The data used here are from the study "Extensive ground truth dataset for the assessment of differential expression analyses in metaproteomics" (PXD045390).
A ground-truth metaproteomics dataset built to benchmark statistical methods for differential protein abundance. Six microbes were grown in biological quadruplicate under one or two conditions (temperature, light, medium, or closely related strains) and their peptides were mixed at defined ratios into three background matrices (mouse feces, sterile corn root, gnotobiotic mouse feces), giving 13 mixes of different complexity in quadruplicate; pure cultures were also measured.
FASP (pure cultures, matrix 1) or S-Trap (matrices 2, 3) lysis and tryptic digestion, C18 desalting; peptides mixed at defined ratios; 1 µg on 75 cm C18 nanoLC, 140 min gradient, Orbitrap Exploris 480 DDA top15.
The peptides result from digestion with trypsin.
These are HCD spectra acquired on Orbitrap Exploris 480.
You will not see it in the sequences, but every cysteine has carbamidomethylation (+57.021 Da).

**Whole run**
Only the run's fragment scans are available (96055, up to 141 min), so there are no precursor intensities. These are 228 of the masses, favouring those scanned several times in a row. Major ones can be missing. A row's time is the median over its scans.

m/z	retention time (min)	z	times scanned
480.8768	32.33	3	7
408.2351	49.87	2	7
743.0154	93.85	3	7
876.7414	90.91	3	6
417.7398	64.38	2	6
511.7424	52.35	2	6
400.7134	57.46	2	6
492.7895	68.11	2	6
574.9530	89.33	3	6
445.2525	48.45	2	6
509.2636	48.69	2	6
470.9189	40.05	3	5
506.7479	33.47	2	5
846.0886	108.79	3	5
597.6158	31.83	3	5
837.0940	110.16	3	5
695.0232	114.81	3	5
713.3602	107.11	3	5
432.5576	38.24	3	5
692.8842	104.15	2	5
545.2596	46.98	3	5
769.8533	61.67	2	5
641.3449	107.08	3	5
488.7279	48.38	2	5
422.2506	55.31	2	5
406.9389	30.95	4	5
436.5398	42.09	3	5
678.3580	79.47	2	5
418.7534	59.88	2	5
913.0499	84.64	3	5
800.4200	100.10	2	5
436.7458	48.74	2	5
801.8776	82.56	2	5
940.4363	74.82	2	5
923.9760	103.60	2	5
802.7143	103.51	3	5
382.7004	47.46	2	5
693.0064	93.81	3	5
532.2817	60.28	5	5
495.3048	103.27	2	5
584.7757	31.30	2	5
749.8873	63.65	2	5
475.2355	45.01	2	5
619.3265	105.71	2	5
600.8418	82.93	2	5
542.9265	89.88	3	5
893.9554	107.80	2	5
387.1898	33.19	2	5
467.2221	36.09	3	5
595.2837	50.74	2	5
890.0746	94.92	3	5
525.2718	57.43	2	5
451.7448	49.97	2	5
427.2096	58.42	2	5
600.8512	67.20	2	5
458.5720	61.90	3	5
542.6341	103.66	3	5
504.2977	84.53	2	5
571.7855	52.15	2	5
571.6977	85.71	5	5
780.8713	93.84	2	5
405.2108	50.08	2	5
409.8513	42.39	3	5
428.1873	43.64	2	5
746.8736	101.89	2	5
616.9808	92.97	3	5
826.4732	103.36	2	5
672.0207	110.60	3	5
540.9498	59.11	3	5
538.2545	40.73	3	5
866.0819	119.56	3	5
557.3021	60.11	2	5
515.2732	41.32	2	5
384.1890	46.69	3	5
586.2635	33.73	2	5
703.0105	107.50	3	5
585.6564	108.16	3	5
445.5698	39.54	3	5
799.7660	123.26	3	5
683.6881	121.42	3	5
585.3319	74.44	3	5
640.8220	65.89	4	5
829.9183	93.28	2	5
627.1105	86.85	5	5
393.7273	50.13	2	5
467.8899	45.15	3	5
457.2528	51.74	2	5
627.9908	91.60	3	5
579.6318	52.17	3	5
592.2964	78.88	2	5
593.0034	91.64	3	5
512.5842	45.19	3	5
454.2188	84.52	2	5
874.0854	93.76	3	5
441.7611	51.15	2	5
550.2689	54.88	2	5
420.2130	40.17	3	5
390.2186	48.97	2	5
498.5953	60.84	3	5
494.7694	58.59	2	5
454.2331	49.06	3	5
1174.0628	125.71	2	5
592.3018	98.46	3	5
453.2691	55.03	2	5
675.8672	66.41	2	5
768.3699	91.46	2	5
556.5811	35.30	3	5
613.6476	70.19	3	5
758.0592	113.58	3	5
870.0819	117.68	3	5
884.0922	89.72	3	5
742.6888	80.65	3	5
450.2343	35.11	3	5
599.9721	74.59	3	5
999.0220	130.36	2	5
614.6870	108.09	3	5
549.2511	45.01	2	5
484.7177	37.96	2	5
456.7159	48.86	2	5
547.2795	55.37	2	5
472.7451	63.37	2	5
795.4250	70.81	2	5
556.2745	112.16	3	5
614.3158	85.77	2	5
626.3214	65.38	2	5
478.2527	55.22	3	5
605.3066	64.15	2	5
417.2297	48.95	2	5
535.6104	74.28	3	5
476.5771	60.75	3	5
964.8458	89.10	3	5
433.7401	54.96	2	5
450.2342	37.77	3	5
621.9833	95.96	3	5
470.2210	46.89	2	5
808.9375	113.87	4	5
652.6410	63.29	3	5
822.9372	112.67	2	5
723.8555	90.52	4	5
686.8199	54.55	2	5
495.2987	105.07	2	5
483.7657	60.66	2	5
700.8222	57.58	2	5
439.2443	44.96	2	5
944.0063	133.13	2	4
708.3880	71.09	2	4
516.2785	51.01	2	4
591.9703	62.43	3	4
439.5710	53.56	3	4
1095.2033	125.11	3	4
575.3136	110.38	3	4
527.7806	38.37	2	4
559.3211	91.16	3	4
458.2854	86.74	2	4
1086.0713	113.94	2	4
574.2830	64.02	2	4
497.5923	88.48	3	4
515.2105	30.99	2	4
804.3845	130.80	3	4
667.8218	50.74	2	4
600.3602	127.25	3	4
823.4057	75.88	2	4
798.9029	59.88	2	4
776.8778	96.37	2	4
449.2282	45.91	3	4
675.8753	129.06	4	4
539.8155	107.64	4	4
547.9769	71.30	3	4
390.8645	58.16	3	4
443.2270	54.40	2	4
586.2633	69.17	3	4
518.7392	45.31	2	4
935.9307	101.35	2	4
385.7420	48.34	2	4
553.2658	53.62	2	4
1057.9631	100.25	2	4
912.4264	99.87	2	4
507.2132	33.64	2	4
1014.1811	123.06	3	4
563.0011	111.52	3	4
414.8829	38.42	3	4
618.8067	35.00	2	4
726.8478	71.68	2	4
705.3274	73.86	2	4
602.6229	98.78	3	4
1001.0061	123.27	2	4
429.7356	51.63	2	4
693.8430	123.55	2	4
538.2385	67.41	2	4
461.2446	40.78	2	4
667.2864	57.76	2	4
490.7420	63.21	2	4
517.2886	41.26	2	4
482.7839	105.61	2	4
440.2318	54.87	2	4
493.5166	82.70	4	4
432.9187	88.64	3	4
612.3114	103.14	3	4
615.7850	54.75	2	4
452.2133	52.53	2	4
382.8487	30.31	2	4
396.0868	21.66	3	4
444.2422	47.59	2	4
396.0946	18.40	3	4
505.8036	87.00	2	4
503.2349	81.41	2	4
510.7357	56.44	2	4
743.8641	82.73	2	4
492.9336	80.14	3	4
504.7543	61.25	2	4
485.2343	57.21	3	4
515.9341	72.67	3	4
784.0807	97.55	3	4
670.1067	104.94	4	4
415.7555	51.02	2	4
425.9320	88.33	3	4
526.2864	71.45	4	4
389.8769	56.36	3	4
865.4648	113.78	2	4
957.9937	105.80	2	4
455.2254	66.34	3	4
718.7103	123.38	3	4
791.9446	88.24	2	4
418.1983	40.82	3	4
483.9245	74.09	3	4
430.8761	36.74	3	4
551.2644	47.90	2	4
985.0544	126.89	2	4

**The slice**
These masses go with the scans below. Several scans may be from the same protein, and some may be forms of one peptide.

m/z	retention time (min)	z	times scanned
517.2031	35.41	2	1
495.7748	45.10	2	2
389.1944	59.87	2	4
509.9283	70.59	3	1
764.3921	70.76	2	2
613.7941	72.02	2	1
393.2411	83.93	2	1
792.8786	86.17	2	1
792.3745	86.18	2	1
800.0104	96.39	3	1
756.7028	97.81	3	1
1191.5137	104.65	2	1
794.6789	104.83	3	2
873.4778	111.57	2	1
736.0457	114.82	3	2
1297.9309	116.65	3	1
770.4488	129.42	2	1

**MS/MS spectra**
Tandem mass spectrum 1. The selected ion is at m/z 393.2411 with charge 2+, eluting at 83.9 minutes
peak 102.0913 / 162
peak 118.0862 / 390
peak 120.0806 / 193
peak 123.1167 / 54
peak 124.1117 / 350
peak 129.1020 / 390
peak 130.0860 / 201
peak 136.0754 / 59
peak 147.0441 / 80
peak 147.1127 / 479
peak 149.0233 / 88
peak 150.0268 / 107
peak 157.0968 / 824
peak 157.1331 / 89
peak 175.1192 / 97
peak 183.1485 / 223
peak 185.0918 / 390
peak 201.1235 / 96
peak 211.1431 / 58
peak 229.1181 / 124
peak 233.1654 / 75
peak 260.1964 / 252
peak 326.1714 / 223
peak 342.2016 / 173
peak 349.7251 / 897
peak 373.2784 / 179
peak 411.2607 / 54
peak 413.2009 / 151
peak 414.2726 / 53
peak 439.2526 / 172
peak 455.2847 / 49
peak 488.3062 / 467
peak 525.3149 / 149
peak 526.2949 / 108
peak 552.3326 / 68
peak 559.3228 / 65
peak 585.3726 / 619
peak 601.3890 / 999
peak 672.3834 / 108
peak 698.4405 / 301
Marked peaks:
* 601.3890 = y5
* 349.7251 = y6++
* 157.0968 = a2
* 147.1127 = y1
* 488.3062 = y4
* 185.0918 = b2
* 129.1020 = y1-H2O
* 698.4405 = y6
* 260.1964 = y2
* 326.1714 = int. PLD
* 183.1485 = int. PL-CO
* 130.0860 = y1-NH3
* 373.2784 = y3
* 342.2016 = int. LDI
* 439.2526 = int. PLDI
* 413.2009 = b4
* 229.1181 = int. LD
* 201.1235 = int. LD-CO
* 211.1431 = int. PL
* 455.2847 = int. LDIL
Candidate sequences:
1. SPLDILK (confidence 0.95)

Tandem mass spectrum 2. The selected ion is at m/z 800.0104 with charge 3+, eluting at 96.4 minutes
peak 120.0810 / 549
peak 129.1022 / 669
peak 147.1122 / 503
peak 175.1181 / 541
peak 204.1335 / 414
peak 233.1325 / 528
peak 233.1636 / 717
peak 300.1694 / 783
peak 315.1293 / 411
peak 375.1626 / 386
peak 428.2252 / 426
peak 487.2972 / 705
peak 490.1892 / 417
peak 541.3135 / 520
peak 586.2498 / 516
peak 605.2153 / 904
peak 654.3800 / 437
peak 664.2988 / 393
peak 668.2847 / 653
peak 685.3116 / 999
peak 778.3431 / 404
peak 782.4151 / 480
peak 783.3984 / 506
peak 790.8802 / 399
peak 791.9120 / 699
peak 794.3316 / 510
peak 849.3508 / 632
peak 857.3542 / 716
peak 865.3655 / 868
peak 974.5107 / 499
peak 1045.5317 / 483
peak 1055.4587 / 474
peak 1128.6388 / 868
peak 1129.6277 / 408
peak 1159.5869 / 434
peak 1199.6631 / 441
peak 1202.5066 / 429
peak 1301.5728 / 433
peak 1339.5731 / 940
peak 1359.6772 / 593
Marked peaks:
* 685.3116 = b7
* 605.2153 = int. PYNDD
* 865.3655 = y8
* 857.3542 = y15++
* 129.1022 = y1-H2O
* 668.2847 = b7-NH3
* 586.2498 = b6
* 794.3316 = y7
* 147.1122 = y1
* 490.1892 = int. PYND
* 315.1293 = b3
* 375.1626 = int. PYN
Candidate sequences:
1. ANEDVGVPYNDDMLANAEADM[+15.9949]K (confidence 0.85)

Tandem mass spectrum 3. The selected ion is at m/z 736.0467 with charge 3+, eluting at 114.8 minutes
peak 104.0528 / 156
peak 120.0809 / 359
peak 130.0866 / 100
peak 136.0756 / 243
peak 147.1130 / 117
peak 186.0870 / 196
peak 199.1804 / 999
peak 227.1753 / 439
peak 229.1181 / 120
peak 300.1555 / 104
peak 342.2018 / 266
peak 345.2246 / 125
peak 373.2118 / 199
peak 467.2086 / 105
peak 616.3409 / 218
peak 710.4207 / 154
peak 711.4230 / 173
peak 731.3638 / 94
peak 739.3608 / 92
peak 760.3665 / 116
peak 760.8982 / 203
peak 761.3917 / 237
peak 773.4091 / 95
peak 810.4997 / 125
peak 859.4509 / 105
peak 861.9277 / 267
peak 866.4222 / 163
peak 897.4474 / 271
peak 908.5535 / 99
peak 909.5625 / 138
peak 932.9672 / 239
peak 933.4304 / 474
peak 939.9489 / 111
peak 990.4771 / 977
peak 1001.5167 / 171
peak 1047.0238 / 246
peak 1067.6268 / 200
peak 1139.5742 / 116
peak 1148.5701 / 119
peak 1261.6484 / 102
Marked peaks:
* 199.1804 = a2
* 990.4771 = y18++
* 227.1753 = b2
* 120.0809 = imm F
* 897.4474 = y16++
* 861.9277 = y15++
* 342.2018 = b3
* 1047.0238 = y19++
* 932.9672 = y17++
* 616.3409 = y6
* 760.8982 = y13++
* 345.2246 = y3
* 229.1181 = int. LD
* 300.1555 = int. LDA
* 731.3638 = y7
Candidate sequences:
1. ILDAASDERPFLFDVGDAVR (confidence 0.90)

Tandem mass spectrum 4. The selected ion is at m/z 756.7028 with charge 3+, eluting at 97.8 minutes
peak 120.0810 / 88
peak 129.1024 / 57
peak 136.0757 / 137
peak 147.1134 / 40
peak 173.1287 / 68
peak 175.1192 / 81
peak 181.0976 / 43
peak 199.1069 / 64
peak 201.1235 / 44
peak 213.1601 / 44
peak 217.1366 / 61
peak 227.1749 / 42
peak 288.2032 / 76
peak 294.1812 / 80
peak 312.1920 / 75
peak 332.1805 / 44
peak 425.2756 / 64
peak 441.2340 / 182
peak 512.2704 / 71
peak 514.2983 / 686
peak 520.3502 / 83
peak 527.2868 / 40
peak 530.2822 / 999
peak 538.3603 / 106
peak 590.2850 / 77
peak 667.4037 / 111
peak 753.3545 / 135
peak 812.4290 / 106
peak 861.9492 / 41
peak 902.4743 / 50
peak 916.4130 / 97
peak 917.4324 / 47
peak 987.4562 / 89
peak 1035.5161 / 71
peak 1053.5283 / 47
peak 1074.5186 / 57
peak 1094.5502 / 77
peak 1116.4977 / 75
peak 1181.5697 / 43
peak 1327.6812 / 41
Marked peaks:
* 136.0757 = imm Y
* 753.3545 = y6
* 812.4290 = b7
* 916.4130 = y7
* 987.4562 = y8
* 175.1192 = y1
* 590.2850 = y5
* 1116.4977 = y9
* 1035.5161 = b10-H2O
* 1053.5283 = b10
Candidate sequences:
1. YVAHLDLPGSVEAYYQETGR (confidence 0.90)

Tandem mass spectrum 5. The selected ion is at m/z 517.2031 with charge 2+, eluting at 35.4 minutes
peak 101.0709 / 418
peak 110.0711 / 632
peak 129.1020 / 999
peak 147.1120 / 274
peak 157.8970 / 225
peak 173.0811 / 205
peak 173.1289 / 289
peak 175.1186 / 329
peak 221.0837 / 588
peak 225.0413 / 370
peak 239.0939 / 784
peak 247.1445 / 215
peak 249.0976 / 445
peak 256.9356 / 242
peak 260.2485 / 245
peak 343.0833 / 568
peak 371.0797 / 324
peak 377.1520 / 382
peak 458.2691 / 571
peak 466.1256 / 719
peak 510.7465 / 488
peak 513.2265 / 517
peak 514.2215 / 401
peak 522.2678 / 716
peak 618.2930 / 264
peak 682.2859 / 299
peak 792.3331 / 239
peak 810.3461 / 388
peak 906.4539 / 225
Marked peaks: -
Candidate sequences: no reliable match

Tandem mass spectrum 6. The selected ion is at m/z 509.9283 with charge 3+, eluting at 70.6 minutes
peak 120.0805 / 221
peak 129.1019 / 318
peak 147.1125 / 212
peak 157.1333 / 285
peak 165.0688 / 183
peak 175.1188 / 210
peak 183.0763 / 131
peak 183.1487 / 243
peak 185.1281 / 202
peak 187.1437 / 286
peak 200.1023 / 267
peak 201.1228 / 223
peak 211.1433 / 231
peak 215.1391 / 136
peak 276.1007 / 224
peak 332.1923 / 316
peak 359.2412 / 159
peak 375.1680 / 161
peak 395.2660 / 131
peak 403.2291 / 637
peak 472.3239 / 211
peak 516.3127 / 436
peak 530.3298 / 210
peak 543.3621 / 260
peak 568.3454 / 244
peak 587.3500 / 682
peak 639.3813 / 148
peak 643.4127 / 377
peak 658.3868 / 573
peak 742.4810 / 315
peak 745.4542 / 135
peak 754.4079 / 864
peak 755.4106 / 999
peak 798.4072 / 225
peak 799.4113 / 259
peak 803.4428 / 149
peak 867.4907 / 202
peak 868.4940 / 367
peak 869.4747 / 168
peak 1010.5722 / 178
Marked peaks:
* 200.1023 = b2
* 543.3621 = y5
* 472.3239 = y4
* 175.1188 = y1
* 359.2412 = y3
* 745.4542 = y7
* 183.0763 = b2-NH3
Candidate sequences:
1. AQADPNADTTALLAR (confidence 0.90)
Likely co-fragmented peptide: M[+15.9949]QVILLER [z=2] - b2 276.1007, b3 375.1680, y4 530.3298, y5 643.4127, y6 742.4810

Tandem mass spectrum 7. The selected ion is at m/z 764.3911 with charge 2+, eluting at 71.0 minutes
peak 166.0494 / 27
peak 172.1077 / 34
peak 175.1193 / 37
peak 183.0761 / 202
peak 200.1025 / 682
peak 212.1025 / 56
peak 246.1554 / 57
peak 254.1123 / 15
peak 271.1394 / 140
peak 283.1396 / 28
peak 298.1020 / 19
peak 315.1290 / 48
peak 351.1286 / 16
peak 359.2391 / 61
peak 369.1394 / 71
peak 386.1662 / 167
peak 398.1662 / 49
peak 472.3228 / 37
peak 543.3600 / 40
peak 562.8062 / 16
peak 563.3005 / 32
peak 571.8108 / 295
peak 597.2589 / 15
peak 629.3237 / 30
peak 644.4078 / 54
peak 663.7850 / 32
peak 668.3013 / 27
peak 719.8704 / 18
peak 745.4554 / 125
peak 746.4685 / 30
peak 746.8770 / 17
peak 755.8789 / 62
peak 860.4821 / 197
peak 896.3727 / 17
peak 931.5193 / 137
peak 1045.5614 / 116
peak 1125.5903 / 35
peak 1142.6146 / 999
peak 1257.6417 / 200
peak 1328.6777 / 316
The same neutral mass as scan 6, in a different charge state and at about the same time. Recurring here: that scan's b2, y1, y3, y4, y5 and y7.
Marked peaks:
* 1142.6146 = y11
* 200.1025 = b2
* 1328.6777 = y13
* 571.8108 = y11++
* 183.0761 = b2-NH3
* 1257.6417 = y12
* 860.4821 = y8
* 386.1662 = b4
* 271.1394 = b3
* 931.5193 = y9
* 745.4554 = y7
* 1045.5614 = y10
* 369.1394 = b4-NH3
* 755.8789 = parent-NH3++
* 359.2391 = y3
* 246.1554 = y2
* 212.1025 = int. PN
* 644.4078 = y6
* 398.1662 = int. ADPN
* 315.1290 = int. QAD
* 543.3600 = y5
* 175.1193 = y1
* 472.3228 = y4
* 1125.5903 = y11-NH3
* 172.1077 = a2
* 563.3005 = y11-NH3++
* 629.3237 = y12++
* 283.1396 = int. PNA
* 668.3013 = b7
* 719.8704 = y14-H2O++
* 562.8062 = y11-H2O++
* 597.2589 = b6
* 254.1123 = b3-NH3
Candidate sequences:
1. AQADPNADTTALLAR (confidence 0.99)

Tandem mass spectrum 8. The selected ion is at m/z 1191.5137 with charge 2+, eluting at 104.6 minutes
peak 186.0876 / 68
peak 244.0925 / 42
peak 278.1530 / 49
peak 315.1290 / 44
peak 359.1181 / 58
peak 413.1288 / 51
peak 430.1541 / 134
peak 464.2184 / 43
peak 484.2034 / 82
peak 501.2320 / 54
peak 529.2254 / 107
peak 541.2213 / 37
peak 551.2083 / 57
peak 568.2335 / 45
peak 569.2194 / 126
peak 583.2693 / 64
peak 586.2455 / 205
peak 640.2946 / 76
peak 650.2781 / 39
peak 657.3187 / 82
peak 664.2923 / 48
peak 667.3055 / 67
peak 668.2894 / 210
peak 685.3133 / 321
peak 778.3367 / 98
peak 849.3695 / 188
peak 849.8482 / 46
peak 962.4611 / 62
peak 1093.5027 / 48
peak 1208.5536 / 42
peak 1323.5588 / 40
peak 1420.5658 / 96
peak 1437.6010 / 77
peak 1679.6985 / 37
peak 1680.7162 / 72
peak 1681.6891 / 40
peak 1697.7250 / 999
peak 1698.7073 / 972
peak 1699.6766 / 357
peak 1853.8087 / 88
Compared with scan 2, this peptide measures about 16.00 Da lighter. Recurring here: scan 2's b3, b6 and b7. Shifted by that mass: scan 2's y7 to 778.3367, y8 to 849.3695.
Marked peaks:
* 1697.7250 = y15
* 685.3133 = b7
* 668.2894 = b7-NH3
* 586.2455 = b6
* 849.3695 = y8
* 430.1541 = b4
* 569.2194 = b6-NH3
* 529.2254 = b5
* 778.3367 = y7
* 1420.5658 = b13
* 1853.8087 = y17
* 657.3187 = a7
* 1437.6010 = y13
* 1680.7162 = y15-H2O isotope
* 186.0876 = b2
* 667.3055 = b7-H2O
* 962.4611 = y9
* 359.1181 = int. NED
* 501.2320 = a5
* 413.1288 = b4-NH3
* 278.1530 = y2
* 1093.5027 = y10
* 664.2923 = y6
* 568.2335 = b6-H2O
* 315.1290 = b3
* 464.2184 = y4
* 244.0925 = int. NE
* 1323.5588 = y12
* 1679.6985 = y15-H2O
Candidate sequences:
1. ANEDVGVPYNDDMLANAEADMK (confidence 0.99)

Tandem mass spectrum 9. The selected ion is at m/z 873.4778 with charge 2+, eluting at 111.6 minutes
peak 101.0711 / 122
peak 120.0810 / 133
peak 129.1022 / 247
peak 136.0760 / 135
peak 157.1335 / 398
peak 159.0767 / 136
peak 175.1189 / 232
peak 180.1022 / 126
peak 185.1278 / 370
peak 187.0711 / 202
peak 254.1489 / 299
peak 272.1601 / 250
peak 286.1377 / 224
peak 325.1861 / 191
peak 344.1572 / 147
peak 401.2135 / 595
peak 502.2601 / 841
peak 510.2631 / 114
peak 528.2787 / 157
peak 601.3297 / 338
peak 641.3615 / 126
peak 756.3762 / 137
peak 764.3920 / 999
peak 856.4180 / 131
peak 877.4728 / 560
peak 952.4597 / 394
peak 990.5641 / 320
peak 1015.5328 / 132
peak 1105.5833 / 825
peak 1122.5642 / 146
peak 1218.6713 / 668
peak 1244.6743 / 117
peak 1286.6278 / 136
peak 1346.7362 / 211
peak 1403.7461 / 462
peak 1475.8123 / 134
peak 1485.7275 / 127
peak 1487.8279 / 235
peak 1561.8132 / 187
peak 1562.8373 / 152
Marked peaks:
* 764.3920 = y6
* 502.2601 = y4
* 1105.5833 = y9
* 1218.6713 = y10
* 401.2135 = y3
* 877.4728 = y7
* 1403.7461 = y12
* 157.1335 = a2
* 185.1278 = b2
* 601.3297 = y5
* 990.5641 = y8
* 254.1489 = b3-H2O
* 272.1601 = b3
* 175.1189 = y1
* 1346.7362 = y11
* 325.1861 = b4-H2O
* 1561.8132 = y14
* 528.2787 = b6
* 344.1572 = int. SAGQ
* 756.3762 = b8
* 159.0767 = int. SA
* 136.0760 = imm Y
* 641.3615 = b7
* 101.0711 = imm Q
* 1244.6743 = b12
* 510.2631 = b6-H2O
Candidate sequences:
1. ALSAGQLDLLYVTPER (confidence 0.99)

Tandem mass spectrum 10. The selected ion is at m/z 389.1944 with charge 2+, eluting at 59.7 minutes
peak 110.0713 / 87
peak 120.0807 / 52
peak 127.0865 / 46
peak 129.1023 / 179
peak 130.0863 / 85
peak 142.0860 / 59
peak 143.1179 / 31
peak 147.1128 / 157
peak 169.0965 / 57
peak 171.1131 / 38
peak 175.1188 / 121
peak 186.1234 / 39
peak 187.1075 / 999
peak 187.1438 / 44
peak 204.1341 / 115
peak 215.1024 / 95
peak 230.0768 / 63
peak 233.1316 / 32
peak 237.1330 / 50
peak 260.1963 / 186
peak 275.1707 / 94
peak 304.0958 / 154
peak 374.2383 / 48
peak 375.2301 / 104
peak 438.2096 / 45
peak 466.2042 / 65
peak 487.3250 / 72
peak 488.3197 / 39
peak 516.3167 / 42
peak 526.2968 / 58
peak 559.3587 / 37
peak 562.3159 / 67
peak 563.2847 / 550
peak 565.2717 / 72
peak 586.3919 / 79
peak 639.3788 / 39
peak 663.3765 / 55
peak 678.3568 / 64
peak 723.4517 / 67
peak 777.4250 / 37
Marked peaks:
* 187.1075 = a2
* 563.2847 = y5
* 260.1963 = y2
* 129.1023 = y1-H2O
* 147.1128 = y1
* 304.0958 = int. GMD
* 215.1024 = b2
* 130.0863 = y1-NH3
Candidate sequences:
1. DVGMDLK (confidence 0.98)
Likely co-fragmented peptide: IGGDVHVLVAGK [z=3] - b2 171.1131, y2 204.1341, y3 275.1707, y4 374.2383, y5 487.3250, y6 586.3919, b7 678.3568, y7 723.4517

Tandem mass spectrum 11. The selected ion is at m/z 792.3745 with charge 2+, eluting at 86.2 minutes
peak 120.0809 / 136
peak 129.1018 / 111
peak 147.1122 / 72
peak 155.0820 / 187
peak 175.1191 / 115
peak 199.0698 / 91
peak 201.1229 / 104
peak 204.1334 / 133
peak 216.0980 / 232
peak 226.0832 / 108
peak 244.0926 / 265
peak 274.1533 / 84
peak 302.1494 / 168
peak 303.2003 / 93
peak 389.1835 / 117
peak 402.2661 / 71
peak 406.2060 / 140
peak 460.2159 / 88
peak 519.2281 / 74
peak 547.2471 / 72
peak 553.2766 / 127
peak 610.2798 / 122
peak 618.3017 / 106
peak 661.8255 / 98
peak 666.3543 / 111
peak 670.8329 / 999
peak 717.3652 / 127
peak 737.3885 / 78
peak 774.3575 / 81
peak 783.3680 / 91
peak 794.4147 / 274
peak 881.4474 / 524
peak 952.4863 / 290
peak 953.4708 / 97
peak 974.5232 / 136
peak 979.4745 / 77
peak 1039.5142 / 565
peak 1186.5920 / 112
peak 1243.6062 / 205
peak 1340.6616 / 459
Marked peaks:
* 670.8329 = y14++
* 1039.5142 = y11
* 881.4474 = y9
* 1340.6616 = y14
* 952.4863 = y10
* 794.4147 = y8
* 244.0926 = b2
* 216.0980 = a2
* 1243.6062 = y13
* 155.0820 = int. PG
* 302.1494 = y3-NH3
* 406.2060 = y4
* 120.0809 = imm F
* 553.2766 = y5
* 389.1835 = y4-NH3
* 175.1191 = y1
* 1186.5920 = y12
* 666.3543 = y6
* 226.0832 = b2-H2O
* 661.8255 = y14-H2O++
* 783.3680 = parent-H2O++
* 460.2159 = int. PGFSA
* 737.3885 = y7
* 547.2471 = int. PGFSAS
Candidate sequences:
1. NEPGFSASGALFSSGR (confidence 0.99)

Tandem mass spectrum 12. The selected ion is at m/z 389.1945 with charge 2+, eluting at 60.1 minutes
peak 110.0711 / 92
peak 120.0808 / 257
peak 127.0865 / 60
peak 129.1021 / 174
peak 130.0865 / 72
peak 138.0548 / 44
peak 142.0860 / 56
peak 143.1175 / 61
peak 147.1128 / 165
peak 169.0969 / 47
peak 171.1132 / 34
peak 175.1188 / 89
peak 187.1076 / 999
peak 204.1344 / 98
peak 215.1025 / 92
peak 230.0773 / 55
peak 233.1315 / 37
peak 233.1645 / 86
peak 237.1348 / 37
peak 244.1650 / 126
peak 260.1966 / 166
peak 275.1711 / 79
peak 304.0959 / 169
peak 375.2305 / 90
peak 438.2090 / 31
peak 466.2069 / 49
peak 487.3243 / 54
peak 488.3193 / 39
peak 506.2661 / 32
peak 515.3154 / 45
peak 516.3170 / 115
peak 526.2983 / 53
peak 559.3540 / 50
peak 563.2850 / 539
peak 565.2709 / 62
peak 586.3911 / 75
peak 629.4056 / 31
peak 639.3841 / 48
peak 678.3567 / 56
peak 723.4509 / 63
Same precursor as scan 10 and at about the same time. Shared peaks include scan 10's b2, y1, y2 and y5.
Marked peaks:
* 187.1076 = a2
* 563.2850 = y5
* 129.1021 = y1-H2O
* 304.0959 = int. GMD
* 260.1966 = y2
* 147.1128 = y1
* 215.1025 = b2
* 130.0865 = y1-NH3
* 506.2661 = y4
Candidate sequences:
1. DVGMDLK (confidence 0.99)
Likely co-fragmented peptide: IGGDVHVLVAGK [z=3] - b2 171.1132, y2 204.1344, y3 275.1711, y5 487.3243, y6 586.3911, b7 678.3567, y7 723.4509

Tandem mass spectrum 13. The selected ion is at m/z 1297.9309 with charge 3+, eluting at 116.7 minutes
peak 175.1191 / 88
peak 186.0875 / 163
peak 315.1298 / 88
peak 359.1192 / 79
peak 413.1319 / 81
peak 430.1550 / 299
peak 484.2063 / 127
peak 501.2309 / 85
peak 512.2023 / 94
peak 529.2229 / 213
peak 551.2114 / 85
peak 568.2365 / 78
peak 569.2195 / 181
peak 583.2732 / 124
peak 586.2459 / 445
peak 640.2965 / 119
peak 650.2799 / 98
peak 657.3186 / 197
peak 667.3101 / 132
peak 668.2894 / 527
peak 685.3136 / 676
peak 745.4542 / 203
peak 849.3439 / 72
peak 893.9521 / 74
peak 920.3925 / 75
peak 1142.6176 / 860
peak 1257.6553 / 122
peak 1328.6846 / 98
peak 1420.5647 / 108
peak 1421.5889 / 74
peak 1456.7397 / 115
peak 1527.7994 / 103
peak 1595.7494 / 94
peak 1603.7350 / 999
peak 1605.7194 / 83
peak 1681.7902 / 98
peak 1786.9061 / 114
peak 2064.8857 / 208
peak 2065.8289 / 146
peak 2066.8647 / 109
Marked peaks:
* 1603.7350 = y30++
* 1142.6176 = y11
* 685.3136 = b7
* 668.2894 = b7-NH3
* 586.2459 = b6
* 430.1550 = b4
* 529.2229 = b5
* 745.4542 = y7
* 657.3186 = a7
* 569.2195 = b6-NH3
* 186.0875 = b2
* 667.3101 = b7-H2O
* 1257.6553 = y12
* 1456.7397 = y14
* 1786.9061 = y17
* 1420.5647 = b13
* 1681.7902 = y32++
* 1328.6846 = y13
* 512.2023 = b5-NH3
* 315.1298 = b3
* 175.1191 = y1
* 501.2309 = a5
* 413.1319 = b4-NH3
* 359.1192 = int. NED
* 568.2365 = b6-H2O
* 893.9521 = y17++
Candidate sequences:
1. ANEDVGVPYNDDMLANAEADMKAQADPNADTTALLAR at M+1 (confidence 0.90)

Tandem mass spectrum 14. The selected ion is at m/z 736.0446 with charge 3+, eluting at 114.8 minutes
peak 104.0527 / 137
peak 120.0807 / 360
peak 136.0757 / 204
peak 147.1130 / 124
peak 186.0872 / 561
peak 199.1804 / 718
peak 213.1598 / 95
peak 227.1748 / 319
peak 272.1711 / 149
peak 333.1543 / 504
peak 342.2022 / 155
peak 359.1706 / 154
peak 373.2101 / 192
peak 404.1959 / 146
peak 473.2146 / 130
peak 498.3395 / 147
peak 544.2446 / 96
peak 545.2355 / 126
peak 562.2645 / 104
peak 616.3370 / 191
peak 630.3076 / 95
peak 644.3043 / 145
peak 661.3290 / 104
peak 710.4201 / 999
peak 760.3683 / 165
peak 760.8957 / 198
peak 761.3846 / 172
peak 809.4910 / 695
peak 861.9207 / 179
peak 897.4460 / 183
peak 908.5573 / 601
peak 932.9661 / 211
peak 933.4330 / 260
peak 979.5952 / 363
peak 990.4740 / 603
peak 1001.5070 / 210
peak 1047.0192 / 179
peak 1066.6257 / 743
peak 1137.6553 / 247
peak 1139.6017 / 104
The same precursor as scan 3 and at about the same time. Recurring here: that scan's b3, y6, y13++, y15++, y16++, y17++, y18++ and y19++.
Marked peaks:
* 199.1804 = a2
* 990.4740 = y18++
* 120.0807 = imm F
* 227.1748 = b2
* 932.9661 = y17++
* 760.8957 = y13++
* 616.3370 = y6
* 897.4460 = y16++
* 1047.0192 = y19++
* 861.9207 = y15++
* 342.2022 = b3
Candidate sequences:
1. ILDAASDERPFLFDVGDAVR (confidence 0.90)

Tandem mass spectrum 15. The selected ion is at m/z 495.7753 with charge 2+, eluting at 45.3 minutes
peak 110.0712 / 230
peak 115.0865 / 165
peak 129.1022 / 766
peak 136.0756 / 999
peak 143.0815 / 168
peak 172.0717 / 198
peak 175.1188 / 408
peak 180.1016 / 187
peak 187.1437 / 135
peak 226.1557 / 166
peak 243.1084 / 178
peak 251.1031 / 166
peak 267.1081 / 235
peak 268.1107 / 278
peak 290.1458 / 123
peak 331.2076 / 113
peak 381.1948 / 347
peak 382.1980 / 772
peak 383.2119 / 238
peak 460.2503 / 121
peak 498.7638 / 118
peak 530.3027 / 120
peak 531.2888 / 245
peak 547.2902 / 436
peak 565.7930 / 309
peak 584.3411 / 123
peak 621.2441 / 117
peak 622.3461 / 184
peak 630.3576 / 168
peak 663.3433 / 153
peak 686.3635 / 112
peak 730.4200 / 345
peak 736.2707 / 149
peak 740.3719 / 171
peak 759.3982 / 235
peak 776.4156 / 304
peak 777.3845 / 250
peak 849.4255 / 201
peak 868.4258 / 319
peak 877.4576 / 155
Marked peaks:
* 175.1188 = y1
* 776.4156 = y7
* 531.2888 = y5-H2O
* 759.3982 = y7-NH3
* 143.0815 = b2
* 115.0865 = a2
* 663.3433 = y6
Candidate sequences:
1. AAALNSSLSR at M+1 (confidence 0.70)
2. IM[+15.9949]TVGQAVR (confidence 0.10)

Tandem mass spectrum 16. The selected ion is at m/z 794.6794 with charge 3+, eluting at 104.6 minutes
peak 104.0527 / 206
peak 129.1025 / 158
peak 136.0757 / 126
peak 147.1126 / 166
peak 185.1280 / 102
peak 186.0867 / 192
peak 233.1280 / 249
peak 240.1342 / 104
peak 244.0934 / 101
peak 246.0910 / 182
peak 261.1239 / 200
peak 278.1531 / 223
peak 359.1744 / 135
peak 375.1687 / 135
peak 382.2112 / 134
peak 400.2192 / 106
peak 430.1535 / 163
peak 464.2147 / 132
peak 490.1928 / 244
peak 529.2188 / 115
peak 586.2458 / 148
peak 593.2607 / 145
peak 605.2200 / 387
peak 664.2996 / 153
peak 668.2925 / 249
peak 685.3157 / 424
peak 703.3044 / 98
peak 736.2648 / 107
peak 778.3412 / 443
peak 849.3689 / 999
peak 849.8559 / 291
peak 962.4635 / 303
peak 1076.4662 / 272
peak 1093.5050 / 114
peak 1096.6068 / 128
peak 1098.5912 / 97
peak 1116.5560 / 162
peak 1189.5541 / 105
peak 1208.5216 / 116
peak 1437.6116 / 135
Same neutral mass as scan 8, in a different charge state and at about the same time. The peaks in common include that scan's y2, y4, y6, y7, y8, y9, y10 and y13.
Marked peaks:
* 849.3689 = y8
* 778.3412 = y7
* 685.3157 = b7
* 605.2200 = int. PYNDD
* 962.4635 = y9
* 1076.4662 = y10-NH3
* 668.2925 = b7-NH3
* 490.1928 = int. PYND
* 278.1531 = y2
* 104.0527 = imm M
* 261.1239 = y2-NH3
* 186.0867 = b2
* 147.1126 = y1
* 430.1535 = b4
* 129.1025 = y1-H2O
* 664.2996 = y6
* 586.2458 = b6
* 593.2607 = y5
* 375.1687 = y3-H2O
* 1437.6116 = y13
* 464.2147 = y4
* 136.0757 = imm Y
* 1208.5216 = y11
* 529.2188 = b5
* 1093.5050 = y10
* 736.2648 = int. PYNDDM
* 185.1280 = int. LA
* 244.0934 = int. NE
Candidate sequences:
1. ANEDVGVPYNDDMLANAEADMK (confidence 0.99)

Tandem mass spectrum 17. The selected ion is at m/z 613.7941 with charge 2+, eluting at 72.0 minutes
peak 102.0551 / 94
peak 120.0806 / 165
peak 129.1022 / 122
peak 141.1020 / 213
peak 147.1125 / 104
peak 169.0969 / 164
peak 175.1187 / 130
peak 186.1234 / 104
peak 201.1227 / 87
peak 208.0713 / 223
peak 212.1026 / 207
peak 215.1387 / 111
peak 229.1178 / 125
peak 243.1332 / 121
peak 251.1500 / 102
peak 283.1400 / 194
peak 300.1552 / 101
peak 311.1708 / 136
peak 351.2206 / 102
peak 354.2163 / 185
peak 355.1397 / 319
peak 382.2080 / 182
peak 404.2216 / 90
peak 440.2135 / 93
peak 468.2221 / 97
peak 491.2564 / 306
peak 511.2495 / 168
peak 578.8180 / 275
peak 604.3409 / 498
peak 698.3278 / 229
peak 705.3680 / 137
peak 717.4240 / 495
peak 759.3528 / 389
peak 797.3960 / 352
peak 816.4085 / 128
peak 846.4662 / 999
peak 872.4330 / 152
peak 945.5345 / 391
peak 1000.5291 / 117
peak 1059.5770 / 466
Marked peaks:
* 797.3960 = y6
* 698.3278 = y5
* 511.2495 = b6-H2O
* 175.1187 = y1
Candidate sequences:
1. GDSGIVYCLSR (confidence 0.90)

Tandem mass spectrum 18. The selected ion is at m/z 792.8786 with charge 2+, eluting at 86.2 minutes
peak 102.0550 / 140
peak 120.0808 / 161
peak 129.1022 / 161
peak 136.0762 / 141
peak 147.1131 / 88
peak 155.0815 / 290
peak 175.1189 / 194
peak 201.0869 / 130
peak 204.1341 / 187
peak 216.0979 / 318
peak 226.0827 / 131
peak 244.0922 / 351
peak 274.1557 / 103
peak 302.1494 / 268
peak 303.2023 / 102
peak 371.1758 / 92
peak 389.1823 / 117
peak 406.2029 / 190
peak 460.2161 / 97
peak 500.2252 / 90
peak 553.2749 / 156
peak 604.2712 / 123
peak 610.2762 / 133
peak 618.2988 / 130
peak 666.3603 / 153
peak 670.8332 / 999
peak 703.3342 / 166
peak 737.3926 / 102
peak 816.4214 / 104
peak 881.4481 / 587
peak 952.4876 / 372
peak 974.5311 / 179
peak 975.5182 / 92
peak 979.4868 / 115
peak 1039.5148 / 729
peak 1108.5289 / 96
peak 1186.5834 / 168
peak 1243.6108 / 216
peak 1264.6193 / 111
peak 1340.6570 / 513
Marked peaks:
* 670.8332 = y14++
* 1039.5148 = y11
* 881.4481 = y9
* 1340.6570 = y14
* 952.4876 = y10
* 244.0922 = b2
* 216.0979 = a2
* 155.0815 = int. PG
* 302.1494 = y3-NH3
* 1243.6108 = y13
* 175.1189 = y1
* 406.2029 = y4
* 1186.5834 = y12
* 120.0808 = imm F
* 553.2749 = y5
* 666.3603 = y6
* 102.0550 = imm E
* 226.0827 = b2-H2O
* 389.1823 = y4-NH3
* 737.3926 = y7
* 460.2161 = int. PGFSA
Candidate sequences:
1. NEPGFSASGALFSSGR at M+1 (confidence 0.99)

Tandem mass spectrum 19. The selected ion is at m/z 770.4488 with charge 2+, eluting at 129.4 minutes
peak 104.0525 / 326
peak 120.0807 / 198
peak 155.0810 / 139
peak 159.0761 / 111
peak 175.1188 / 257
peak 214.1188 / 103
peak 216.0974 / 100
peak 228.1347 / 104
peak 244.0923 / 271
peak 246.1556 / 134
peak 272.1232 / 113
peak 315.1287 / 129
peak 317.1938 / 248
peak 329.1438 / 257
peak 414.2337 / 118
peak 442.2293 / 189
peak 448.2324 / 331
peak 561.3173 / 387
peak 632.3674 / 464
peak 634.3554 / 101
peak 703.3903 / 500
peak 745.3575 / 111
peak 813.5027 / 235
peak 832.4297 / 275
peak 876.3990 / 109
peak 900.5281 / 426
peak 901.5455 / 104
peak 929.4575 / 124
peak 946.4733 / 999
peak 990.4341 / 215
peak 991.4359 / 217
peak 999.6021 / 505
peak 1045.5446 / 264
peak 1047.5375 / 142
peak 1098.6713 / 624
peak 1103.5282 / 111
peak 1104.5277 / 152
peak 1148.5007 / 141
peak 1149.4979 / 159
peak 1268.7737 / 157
Marked peaks:
* 1098.6713 = y10
* 999.6021 = y9
* 900.5281 = y8
* 104.0525 = imm M
* 329.1438 = b4
* 175.1188 = y1
* 813.5027 = y7
* 442.2293 = b5
* 1268.7737 = y12
* 414.2337 = a5
* 272.1232 = b3
* 214.1188 = int. GVG
Candidate sequences:
1. DGVGIVVSPLIALMR (confidence 0.99)
Likely co-fragmented peptide: GTPGFSGADLMNLVNEAALMAAR [z=3] - b2 159.0761, y2 246.1556, y3 317.1938, y4 448.2324, y5 561.3173, y7 703.3903, y8 832.4297, y9 946.4733, y10 1045.5446, b12 1148.5007

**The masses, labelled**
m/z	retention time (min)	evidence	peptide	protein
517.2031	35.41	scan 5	unknown	-
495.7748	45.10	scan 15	AAALNSSLSR at M+1 (uncertain)	recQ, if the peptide is right
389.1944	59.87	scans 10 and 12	DVGMDLK	fixO1
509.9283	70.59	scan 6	AQADPNADTTALLAR	fixO1
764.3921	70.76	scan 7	AQADPNADTTALLAR	fixO1
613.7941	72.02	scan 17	GDSGIVYCLSR	recQ
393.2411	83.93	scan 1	SPLDILK	recQ
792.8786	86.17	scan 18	NEPGFSASGALFSSGR at M+1	recQ
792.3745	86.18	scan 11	NEPGFSASGALFSSGR	recQ
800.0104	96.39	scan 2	ANEDVGVPYNDDMLANAEADM[+15.9949]K	fixO1
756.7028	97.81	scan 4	YVAHLDLPGSVEAYYQETGR	recQ
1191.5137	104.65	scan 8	ANEDVGVPYNDDMLANAEADMK	fixO1
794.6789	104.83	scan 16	ANEDVGVPYNDDMLANAEADMK	fixO1
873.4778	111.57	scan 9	ALSAGQLDLLYVTPER	recQ
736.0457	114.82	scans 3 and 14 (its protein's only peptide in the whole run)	ILDAASDERPFLFDVGDAVR	Kinase inhibitor (Q1MGG9) (rests on one peptide)
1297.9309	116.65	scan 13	ANEDVGVPYNDDMLANAEADMKAQADPNADTTALLAR at M+1	-
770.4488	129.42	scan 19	DGVGIVVSPLIALMR	recQ

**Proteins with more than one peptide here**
- Scans 1, 4, 9, 11, 17, 18 and 19: 6 peptides of DNA helicase RecQ (recQ, Q1MDT2, Rhizobium johnstonii). These scans cover residues 7-29, 76-90, 121-136, 247-257 and 318-337 of its 622 residues. Scan 15 may belong here too.
- Scans 2, 6, 7, 8, 10, 12 and 16: 3 peptides of Cytochrome oxidase subunit (fixO1, Q1M7U9, Rhizobium johnstonii). These scans cover residues 156-199 of its 244 residues.